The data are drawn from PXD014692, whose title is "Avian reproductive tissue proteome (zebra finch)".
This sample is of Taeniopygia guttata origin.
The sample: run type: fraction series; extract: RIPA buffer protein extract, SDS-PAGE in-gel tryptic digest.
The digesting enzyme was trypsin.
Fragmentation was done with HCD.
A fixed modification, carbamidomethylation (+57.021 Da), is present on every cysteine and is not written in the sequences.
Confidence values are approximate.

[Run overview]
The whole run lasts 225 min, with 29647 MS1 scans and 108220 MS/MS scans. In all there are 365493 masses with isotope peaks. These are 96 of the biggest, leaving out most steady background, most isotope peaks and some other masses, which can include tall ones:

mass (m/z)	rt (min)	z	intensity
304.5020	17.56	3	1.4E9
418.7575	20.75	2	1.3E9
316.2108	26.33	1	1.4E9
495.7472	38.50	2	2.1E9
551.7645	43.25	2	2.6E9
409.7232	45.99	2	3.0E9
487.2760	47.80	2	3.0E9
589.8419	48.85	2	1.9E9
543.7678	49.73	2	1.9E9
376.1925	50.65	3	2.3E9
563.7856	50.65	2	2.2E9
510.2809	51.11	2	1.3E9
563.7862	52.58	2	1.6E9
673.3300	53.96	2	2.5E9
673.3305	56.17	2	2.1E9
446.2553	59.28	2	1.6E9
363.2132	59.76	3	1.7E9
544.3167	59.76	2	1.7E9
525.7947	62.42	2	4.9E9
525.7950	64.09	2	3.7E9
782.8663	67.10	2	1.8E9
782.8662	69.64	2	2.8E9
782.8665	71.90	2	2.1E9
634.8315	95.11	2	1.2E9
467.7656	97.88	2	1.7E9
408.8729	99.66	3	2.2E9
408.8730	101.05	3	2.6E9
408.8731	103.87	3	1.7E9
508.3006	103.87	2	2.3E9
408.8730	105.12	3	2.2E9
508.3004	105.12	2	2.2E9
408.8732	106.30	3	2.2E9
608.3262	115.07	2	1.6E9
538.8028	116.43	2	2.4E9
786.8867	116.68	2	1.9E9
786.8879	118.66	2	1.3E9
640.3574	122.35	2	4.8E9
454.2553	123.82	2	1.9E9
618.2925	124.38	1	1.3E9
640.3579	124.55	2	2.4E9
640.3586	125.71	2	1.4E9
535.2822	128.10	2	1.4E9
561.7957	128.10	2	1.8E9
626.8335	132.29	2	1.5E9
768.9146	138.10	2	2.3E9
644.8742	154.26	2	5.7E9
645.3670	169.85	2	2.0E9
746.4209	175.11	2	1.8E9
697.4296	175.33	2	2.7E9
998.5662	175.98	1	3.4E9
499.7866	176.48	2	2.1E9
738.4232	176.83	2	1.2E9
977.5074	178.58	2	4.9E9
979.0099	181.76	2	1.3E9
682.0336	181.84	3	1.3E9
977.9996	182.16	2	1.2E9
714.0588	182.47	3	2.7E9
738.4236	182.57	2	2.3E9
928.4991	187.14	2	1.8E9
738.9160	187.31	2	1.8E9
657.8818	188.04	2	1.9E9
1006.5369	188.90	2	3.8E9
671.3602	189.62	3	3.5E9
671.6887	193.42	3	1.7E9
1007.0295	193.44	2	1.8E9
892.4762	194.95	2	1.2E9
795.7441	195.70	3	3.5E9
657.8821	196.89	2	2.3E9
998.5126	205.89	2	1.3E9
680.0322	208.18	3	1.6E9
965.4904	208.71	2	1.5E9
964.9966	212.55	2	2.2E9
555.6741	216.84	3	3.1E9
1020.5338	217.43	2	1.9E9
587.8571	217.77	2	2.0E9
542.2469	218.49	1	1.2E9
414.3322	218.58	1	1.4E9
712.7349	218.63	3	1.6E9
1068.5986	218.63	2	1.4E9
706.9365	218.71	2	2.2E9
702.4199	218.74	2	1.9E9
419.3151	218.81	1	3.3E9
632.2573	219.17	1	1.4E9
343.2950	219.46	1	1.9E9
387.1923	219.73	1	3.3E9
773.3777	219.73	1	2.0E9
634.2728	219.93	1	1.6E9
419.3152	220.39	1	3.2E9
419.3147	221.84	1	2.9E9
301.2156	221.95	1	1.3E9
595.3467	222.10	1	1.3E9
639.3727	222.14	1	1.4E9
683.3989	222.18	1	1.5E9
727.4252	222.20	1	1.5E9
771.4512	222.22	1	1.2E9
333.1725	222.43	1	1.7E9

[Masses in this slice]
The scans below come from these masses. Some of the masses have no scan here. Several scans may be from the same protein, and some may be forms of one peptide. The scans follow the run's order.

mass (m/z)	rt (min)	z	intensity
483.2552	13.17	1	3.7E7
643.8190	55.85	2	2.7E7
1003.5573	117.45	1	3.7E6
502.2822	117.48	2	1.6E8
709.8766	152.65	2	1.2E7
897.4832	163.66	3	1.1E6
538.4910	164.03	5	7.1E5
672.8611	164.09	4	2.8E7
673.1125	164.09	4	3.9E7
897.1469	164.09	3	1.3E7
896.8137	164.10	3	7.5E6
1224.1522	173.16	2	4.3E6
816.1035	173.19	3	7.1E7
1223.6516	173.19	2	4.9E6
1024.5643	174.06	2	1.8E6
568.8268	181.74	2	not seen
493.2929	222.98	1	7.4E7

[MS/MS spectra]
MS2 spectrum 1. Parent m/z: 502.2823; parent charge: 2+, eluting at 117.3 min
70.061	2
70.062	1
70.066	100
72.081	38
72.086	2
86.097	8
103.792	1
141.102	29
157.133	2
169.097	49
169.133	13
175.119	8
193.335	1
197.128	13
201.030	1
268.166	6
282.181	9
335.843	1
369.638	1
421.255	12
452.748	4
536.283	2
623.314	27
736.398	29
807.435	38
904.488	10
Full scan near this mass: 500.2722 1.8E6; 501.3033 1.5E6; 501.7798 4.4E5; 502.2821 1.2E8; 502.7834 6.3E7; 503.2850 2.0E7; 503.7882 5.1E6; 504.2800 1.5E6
Interpreted peaks: 70.066: imm(P); 72.081: imm(V); 86.097: imm(L/I); 141.102: int PA-CO; 169.097: int PA; 169.133: a2; 175.119: y1; 197.128: b2; 268.166: b3; 282.181: int PAL; 421.255: y3; 452.748: y8 2+; 536.283: y4; 623.314: y5; 736.398: y6; 807.435: y7; 904.488: y8
Proposed sequence: VPALSDFVR (confident, 99%)
Source protein: CutA divalent cation tolerance homolog (A0A674GI39)

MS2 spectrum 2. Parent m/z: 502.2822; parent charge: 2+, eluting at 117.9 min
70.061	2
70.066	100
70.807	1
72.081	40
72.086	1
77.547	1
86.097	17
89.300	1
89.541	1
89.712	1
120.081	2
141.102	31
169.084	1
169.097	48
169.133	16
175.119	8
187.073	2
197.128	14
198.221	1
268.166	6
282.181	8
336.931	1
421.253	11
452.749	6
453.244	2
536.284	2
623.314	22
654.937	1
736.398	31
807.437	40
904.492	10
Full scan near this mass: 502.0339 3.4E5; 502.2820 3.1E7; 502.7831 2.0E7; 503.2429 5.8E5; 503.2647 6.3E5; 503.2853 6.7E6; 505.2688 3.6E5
The same precursor as scan 1. The peaks in common include that scan's y1, y3, y4, y5, y6, y7, y8 and y8 2+.
Interpreted peaks: 70.066: imm(P); 72.081: imm(V); 86.097: imm(L/I); 120.081: imm(F); 141.102: int PA-CO; 169.097: int PA; 169.133: a2; 175.119: y1; 197.128: b2; 268.166: b3; 282.181: int PAL; 421.253: y3; 452.749: y8 2+; 536.284: y4; 623.314: y5; 736.398: y6; 807.437: y7; 904.492: y8
Proposed sequence: VPALSDFVR (confident, 99%)
Source protein: CutA divalent cation tolerance homolog (A0A674GI39)

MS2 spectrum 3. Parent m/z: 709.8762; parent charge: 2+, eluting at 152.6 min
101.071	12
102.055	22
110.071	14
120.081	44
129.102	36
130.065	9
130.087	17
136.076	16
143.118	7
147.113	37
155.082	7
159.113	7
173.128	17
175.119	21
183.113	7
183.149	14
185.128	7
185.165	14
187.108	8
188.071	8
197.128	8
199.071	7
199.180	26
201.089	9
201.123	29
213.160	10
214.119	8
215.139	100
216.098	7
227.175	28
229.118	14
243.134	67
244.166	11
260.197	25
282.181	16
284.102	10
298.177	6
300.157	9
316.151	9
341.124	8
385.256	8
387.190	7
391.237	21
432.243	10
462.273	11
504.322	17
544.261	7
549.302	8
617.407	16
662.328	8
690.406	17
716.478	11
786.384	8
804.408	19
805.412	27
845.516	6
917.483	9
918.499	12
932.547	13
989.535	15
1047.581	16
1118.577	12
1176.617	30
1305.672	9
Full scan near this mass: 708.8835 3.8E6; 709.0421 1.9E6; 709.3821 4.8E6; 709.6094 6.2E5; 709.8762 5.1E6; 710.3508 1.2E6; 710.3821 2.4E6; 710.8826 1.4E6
Interpreted peaks: 102.055: imm(E); 129.102: y1-H2O; 130.087: y1-NH3; 147.113: y1; 215.139: a2; 243.134: b2; 260.197: y2; 316.151: int SEV; 391.237: y3; 504.322: y4; 617.407: y5; 716.478: y6; 845.516: y7; 932.547: y8; 1047.581: y9; 1176.617: y10; 1305.672: y11
Proposed sequence: LEEDSEVLLMIK (confident, 99%)
Source protein: CutA divalent cation tolerance homolog (A0A674GI39)

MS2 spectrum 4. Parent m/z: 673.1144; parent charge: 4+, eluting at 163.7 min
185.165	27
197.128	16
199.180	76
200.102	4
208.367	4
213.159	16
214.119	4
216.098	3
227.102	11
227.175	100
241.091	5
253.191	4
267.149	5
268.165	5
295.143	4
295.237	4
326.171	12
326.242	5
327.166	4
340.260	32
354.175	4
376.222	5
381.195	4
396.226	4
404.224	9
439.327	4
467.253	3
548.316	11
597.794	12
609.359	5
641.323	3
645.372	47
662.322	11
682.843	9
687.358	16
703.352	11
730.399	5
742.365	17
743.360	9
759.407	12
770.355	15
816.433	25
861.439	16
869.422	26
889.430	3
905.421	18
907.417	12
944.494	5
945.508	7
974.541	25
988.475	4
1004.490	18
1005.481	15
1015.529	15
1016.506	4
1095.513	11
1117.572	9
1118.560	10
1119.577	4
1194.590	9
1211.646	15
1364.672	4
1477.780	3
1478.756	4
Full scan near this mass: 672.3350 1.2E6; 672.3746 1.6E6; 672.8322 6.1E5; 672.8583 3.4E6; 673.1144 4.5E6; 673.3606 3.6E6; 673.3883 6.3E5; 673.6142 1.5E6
Interpreted peaks: 268.165: int PVA; 326.171: int EVP; 381.195: b3; 548.316: y4; 597.794: b10 2+; 609.359: int PEVVAL; 641.323: b5; 645.372: y5; 682.843: b12 2+; 730.399: b13-H2O 2+; 759.407: y6; 770.355: b6; 816.433: y7; 869.422: b7; 944.494: y8; 1015.529: y9; 1095.513: b9; 1119.577: b21 2+; 1194.590: b10; 1211.646: y11; 1364.672: b12; 1477.780: b13
Proposed sequence: SRHPYEVPEVVALPVAQGNPPYLR with an M+1 precursor (confident, 99%)
Source protein: CutA divalent cation tolerance homolog (A0A674GI39)

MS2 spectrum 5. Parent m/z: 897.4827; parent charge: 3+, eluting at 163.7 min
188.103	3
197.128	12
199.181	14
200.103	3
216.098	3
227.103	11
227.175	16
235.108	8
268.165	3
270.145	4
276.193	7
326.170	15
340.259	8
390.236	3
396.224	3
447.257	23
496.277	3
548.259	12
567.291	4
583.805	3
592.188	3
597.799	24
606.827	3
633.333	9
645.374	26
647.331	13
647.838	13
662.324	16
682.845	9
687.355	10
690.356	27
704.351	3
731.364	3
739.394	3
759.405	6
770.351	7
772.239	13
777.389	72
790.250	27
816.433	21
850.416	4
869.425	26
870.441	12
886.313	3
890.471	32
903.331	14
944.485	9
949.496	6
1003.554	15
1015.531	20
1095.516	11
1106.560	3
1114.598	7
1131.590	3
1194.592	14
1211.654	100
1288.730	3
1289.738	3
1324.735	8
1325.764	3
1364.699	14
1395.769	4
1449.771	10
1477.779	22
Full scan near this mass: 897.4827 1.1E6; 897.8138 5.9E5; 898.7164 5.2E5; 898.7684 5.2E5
Interpreted peaks: 197.128: int VP; 200.103: int AQ; 227.103: int PE; 268.165: int PVA; 326.170: int EVP; 396.224: int PVAQ; 496.277: int PEVVA; 548.259: b9 2+; 567.291: int PVAQGN; 597.799: b10 2+; 645.374: y5; 647.331: b11 2+; 647.838: b11 2+ isotope; 682.845: b12 2+; 739.394: b13 2+; 759.405: y6; 770.351: b6; 816.433: y7; 869.425: b7; 944.485: y8; 1015.531: y9; 1095.516: b9; 1114.598: y10; 1194.592: b10; 1211.654: y11; 1324.735: y12; 1364.699: b12; 1395.769: y13; 1477.779: b13
Proposed sequence: SRHPYEVPEVVALPVAQGNPPYLR with an M+2 precursor (confident, 99%)
Source protein: CutA divalent cation tolerance homolog (A0A674GI39)

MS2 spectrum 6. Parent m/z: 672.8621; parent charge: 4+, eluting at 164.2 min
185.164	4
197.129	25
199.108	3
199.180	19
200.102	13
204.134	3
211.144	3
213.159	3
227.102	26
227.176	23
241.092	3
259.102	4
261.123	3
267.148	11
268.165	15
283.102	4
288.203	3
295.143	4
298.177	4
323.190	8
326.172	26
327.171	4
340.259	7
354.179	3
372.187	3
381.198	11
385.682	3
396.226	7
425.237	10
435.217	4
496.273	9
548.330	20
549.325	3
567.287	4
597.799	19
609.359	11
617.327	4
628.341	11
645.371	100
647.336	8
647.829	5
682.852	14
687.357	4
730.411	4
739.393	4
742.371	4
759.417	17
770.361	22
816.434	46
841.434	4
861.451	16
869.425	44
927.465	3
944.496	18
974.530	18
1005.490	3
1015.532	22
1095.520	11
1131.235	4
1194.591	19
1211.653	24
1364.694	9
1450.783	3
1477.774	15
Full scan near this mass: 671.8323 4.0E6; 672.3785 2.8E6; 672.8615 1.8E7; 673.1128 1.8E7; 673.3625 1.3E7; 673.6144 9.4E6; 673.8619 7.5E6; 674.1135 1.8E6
Interpreted peaks: 197.129: int VP; 199.108: int PE-CO; 200.102: int AQ; 211.144: int LP; 227.102: int PE; 261.123: int PY; 268.165: int PVA; 288.203: y2; 323.190: y5 2+; 326.172: int EVP; 381.198: b3; 385.682: b6 2+; 396.226: int PVAQ; 425.237: int VPEV; 435.217: b7 2+; 496.273: int PEVVA; 567.287: int PVAQGN; 597.799: b10 2+; 609.359: int PEVVAL; 628.341: y5-NH3; 645.371: y5; 647.336: b11 2+; 682.852: b12 2+; 739.393: b13 2+; 759.417: y6; 770.361: b6; 816.434: y7; 841.434: a7; 869.425: b7; 927.465: y8-NH3; 944.496: y8; 1015.532: y9; 1095.520: b9; 1194.591: b10; 1211.653: y11; 1364.694: b12; 1477.774: b13
Proposed sequence: SRHPYEVPEVVALPVAQGNPPYLR (confident, 99%)
Source protein: CutA divalent cation tolerance homolog (A0A674GI39)

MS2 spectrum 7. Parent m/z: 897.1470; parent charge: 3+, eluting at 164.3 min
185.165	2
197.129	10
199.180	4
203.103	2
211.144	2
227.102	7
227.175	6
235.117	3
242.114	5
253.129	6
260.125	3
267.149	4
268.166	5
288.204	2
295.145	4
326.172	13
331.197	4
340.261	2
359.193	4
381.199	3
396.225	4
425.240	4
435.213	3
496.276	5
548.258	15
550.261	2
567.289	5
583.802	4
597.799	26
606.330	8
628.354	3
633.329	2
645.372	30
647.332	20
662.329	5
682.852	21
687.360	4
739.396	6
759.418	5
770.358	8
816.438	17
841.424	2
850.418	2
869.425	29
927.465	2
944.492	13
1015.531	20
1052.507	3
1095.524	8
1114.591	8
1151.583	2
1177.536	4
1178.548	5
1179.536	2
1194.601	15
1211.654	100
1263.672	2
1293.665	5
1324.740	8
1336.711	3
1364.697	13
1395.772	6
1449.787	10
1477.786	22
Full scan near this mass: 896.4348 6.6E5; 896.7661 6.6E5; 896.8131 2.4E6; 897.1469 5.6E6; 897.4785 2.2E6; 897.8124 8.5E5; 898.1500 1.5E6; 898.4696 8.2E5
Interpreted peaks: 197.129: int VP; 211.144: int LP; 227.102: int PE; 235.117: int HP; 268.166: int PVA; 288.204: y2; 326.172: int EVP; 381.199: b3; 396.225: int PVAQ; 425.240: int VPEV; 435.213: b7 2+; 496.276: int PEVVA; 548.258: b9 2+; 567.289: int PVAQGN; 597.799: b10 2+; 606.330: y11 2+; 645.372: y5; 647.332: b11 2+; 682.852: b12 2+; 739.396: b13 2+; 759.418: y6; 770.358: b6; 816.438: y7; 869.425: b7; 927.465: y8-NH3; 944.492: y8; 1015.531: y9; 1095.524: b9; 1114.591: y10; 1194.601: b10; 1211.654: y11; 1293.665: b11; 1324.740: y12; 1364.697: b12; 1395.772: y13; 1449.787: a13; 1477.786: b13
Proposed sequence: SRHPYEVPEVVALPVAQGNPPYLR with an M+1 precursor (confident, 99%)
Source protein: CutA divalent cation tolerance homolog (A0A674GI39)

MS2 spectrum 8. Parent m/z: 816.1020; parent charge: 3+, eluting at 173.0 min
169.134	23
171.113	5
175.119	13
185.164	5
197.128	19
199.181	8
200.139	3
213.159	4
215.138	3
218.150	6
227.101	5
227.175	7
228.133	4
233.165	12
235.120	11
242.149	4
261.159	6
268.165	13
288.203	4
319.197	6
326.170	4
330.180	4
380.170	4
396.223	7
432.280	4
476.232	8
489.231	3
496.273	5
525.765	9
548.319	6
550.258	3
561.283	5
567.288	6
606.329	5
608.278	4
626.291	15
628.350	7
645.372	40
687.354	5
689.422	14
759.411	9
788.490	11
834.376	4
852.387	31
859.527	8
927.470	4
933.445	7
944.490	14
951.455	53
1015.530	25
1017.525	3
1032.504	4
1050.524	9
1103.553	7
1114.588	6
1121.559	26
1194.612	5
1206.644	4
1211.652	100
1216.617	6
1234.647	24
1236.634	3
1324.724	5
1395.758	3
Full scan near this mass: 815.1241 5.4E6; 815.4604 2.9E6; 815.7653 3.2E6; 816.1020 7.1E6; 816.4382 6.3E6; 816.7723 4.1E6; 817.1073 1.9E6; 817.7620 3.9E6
Interpreted peaks: 169.134: int VP-CO; 171.113: int VA; 175.119: y1; 197.128: int VP; 227.101: int PE; 235.120: b2; 268.165: int PVA; 288.203: y2; 326.170: int EVP; 380.170: b3-H2O; 396.223: int PVAQ; 476.232: b8 2+; 489.231: int PYEV; 496.273: int PEVVA; 525.765: b9 2+; 548.319: y4; 561.283: b10 2+; 567.288: int PVAQGN; 606.329: y11 2+; 608.278: b5-H2O; 626.291: b5; 628.350: y5-NH3; 645.372: y5; 759.411: y6; 834.376: b7-H2O; 852.387: b7; 927.470: y8-NH3; 933.445: b8-H2O; 944.490: y8; 951.455: b8; 1015.530: y9; 1032.504: b9-H2O; 1050.524: b9; 1103.553: b10-H2O; 1114.588: y10; 1121.559: b10; 1206.644: a11; 1211.652: y11; 1234.647: b11; 1324.724: y12
Proposed sequence: HPYEVPEVVALPVAQGNPPYLR with an M+1 precursor (confident, 99%)
Source protein: CutA divalent cation tolerance homolog (A0A674GI39)

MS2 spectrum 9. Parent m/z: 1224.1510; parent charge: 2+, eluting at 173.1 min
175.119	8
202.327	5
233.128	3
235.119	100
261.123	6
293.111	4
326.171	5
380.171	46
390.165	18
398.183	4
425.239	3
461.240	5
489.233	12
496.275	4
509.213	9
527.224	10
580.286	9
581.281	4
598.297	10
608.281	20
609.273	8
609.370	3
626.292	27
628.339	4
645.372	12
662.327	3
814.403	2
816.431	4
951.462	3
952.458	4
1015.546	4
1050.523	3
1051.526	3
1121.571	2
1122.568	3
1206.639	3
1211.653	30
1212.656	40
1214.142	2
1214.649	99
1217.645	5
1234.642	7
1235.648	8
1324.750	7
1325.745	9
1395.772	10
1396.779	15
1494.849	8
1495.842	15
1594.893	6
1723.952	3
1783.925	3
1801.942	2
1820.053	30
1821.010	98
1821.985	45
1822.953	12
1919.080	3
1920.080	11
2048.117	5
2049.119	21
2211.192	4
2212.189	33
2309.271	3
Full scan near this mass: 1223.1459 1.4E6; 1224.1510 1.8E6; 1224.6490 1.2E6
Interpreted peaks: 175.119: y1; 233.128: int PY-CO; 235.119: b2; 261.123: int PY; 293.111: int YE; 326.171: int EVP; 380.171: b3-H2O; 390.165: int PYE; 398.183: b3; 425.239: int VPEV; 489.233: int PYEV; 496.275: int PEVVA; 509.213: b4-H2O; 527.224: b4; 598.297: a5; 608.281: b5-H2O; 626.292: b5; 628.339: y5-NH3; 645.372: y5; 816.431: y7; 951.462: b8; 952.458: b8 isotope; 1015.546: y9; 1050.523: b9; 1051.526: b9 isotope; 1121.571: b10; 1122.568: b10 isotope; 1211.653: y11; 1212.656: y11 isotope; 1214.142: precursor-H2O 2+; 1214.649: precursor-NH3 2+; 1234.642: b11; 1235.648: b11 isotope; 1324.750: y12; 1325.745: y12 isotope; 1395.772: y13; 1396.779: y13 isotope; 1494.849: y14; 1495.842: y14 isotope; 1783.925: b17-NH3; 1919.080: y18; 1920.080: y18 isotope; 2048.117: y19; 2049.119: y19 isotope; 2211.192: y20; 2212.189: y20 isotope
Proposed sequence: HPYEVPEVVALPVAQGNPPYLR with an M+2 precursor (leaning, 75%); else HPYEVPEVVALPVAQ(deam)GNPPYLR with an M+1 precursor (doubtful, 25%)
The 1 Da shift has two readings: isotope or deamidation.
Source protein: CutA divalent cation tolerance homolog (A0A674GI39)

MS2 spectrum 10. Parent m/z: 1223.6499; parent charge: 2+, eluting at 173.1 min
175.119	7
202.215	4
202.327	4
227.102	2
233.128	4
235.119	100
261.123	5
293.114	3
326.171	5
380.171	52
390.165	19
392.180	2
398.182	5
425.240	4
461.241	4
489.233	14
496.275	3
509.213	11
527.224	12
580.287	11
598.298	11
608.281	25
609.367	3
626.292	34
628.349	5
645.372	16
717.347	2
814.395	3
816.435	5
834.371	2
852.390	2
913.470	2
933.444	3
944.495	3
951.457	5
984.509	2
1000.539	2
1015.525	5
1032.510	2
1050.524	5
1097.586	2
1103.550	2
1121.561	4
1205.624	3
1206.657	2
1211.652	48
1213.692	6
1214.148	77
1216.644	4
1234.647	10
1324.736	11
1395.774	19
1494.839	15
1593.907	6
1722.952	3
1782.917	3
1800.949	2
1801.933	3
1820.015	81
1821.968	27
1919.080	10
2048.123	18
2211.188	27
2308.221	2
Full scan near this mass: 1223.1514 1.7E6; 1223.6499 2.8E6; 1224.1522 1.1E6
Interpreted peaks: 175.119: y1; 227.102: int PE; 233.128: int PY-CO; 235.119: b2; 261.123: int PY; 293.114: int YE; 326.171: int EVP; 380.171: b3-H2O; 390.165: int PYE; 392.180: int YEV; 398.182: b3; 425.240: int VPEV; 489.233: int PYEV; 496.275: int PEVVA; 509.213: b4-H2O; 527.224: b4; 598.298: a5; 608.281: b5-H2O; 626.292: b5; 628.349: y5-NH3; 645.372: y5; 816.435: y7; 834.371: b7-H2O; 852.390: b7; 933.444: b8-H2O; 944.495: y8; 951.457: b8; 1015.525: y9; 1032.510: b9-H2O; 1050.524: b9; 1103.550: b10-H2O; 1121.561: b10; 1206.657: a11; 1211.652: y11; 1214.148: precursor-H2O 2+; 1216.644: b11-H2O; 1234.647: b11; 1324.736: y12; 1395.774: y13; 1494.839: y14; 1593.907: y15; 1722.952: y16; 1782.917: b17-H2O; 1820.015: y17; 1919.080: y18; 2048.123: y19; 2211.188: y20; 2308.221: y21
Proposed sequence: HPYEVPEVVALPVAQGNPPYLR with an M+1 precursor (confident, 99%)
Source protein: CutA divalent cation tolerance homolog (A0A674GI39)

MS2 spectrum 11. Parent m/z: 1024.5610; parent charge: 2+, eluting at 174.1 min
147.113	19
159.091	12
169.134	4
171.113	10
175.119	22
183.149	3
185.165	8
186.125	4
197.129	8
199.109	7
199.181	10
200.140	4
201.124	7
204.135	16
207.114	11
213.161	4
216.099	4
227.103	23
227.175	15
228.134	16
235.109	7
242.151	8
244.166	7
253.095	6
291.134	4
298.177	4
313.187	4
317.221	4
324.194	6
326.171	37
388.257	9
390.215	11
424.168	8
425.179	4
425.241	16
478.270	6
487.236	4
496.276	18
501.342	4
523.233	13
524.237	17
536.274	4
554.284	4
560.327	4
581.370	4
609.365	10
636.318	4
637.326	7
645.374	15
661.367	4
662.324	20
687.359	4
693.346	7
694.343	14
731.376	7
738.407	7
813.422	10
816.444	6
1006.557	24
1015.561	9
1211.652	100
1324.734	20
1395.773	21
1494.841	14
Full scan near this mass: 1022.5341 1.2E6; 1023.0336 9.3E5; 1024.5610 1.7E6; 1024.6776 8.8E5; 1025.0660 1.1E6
Against scan 6, the neutral mass is about 640.31 Da lighter. Shared peaks include that scan's y5 and y11. Shifted by that mass: that scan's b10 to 554.284 (b5 here).
Interpreted peaks: 175.119: y1; 201.124: a2; 298.177: a3; 326.171: b3; 425.241: int VPEV; 496.276: int PEVVA; 536.274: b5-H2O; 554.284: b5; 609.365: int PEVVAL; 645.374: y5; 1015.561: precursor-H2O 2+; 1211.652: y11; 1324.734: y12; 1395.773: y13; 1494.841: y14
Proposed sequence: EVPEVVALPVAQGNPPYLR (fairly confident, 90%)
Source protein: CutA divalent cation tolerance homolog (A0A674GI39)

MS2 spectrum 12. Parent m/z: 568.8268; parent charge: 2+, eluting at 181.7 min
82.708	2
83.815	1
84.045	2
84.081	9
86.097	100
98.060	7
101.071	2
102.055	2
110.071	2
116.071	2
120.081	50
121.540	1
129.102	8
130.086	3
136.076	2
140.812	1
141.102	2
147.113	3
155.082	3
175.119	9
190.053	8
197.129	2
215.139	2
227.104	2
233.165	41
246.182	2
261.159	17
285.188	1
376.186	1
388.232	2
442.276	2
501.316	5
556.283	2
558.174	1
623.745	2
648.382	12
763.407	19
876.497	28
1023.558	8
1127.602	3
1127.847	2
Interpreted peaks: 86.097: imm(L/I); 120.081: imm(F); 175.119: y1; 233.165: a2; 261.159: b2; 376.186: int FLD; 388.232: y3; 501.316: y4; 648.382: y5; 763.407: y6; 876.497: y7; 1023.558: y8
Proposed sequence: IFLDFLNVR (confident, 99%)
Source protein: Putative sorting nexin 24 (B5KFJ9)

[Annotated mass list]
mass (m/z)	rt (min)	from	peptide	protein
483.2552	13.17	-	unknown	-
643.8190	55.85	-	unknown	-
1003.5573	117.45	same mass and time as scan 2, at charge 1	VPALSDFVR	CutA divalent cation tolerance homolog (A0A674GI39)
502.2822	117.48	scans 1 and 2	VPALSDFVR	CutA divalent cation tolerance homolog (A0A674GI39)
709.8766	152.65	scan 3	LEEDSEVLLMIK	CutA divalent cation tolerance homolog (A0A674GI39)
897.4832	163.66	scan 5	SRHPYEVPEVVALPVAQGNPPYLR with an M+2 precursor	CutA divalent cation tolerance homolog (A0A674GI39)
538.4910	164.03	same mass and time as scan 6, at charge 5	SRHPYEVPEVVALPVAQGNPPYLR	CutA divalent cation tolerance homolog (A0A674GI39)
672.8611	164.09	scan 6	SRHPYEVPEVVALPVAQGNPPYLR	CutA divalent cation tolerance homolog (A0A674GI39)
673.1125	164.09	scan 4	SRHPYEVPEVVALPVAQGNPPYLR with an M+1 precursor	CutA divalent cation tolerance homolog (A0A674GI39)
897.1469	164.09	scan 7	SRHPYEVPEVVALPVAQGNPPYLR with an M+1 precursor	CutA divalent cation tolerance homolog (A0A674GI39)
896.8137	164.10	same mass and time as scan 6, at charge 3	SRHPYEVPEVVALPVAQGNPPYLR	CutA divalent cation tolerance homolog (A0A674GI39)
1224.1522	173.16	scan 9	HPYEVPEVVALPVAQGNPPYLR with an M+2 precursor (uncertain)	CutA divalent cation tolerance homolog (A0A674GI39)
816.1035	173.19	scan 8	HPYEVPEVVALPVAQGNPPYLR with an M+1 precursor	CutA divalent cation tolerance homolog (A0A674GI39)
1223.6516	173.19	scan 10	HPYEVPEVVALPVAQGNPPYLR with an M+1 precursor	CutA divalent cation tolerance homolog (A0A674GI39)
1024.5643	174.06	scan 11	EVPEVVALPVAQGNPPYLR	CutA divalent cation tolerance homolog (A0A674GI39)
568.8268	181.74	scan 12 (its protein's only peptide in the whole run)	IFLDFLNVR	Putative sorting nexin 24 (B5KFJ9) (rests on one peptide)
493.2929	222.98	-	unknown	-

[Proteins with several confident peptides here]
- Scans 1, 2, 3, 4, 5, 6, 7, 8, 9, 10 and 11: 5 peptides of CutA divalent cation tolerance homolog (A0A674GI39). These scans cover residues 104-115 and 121-153 of its 161 residues.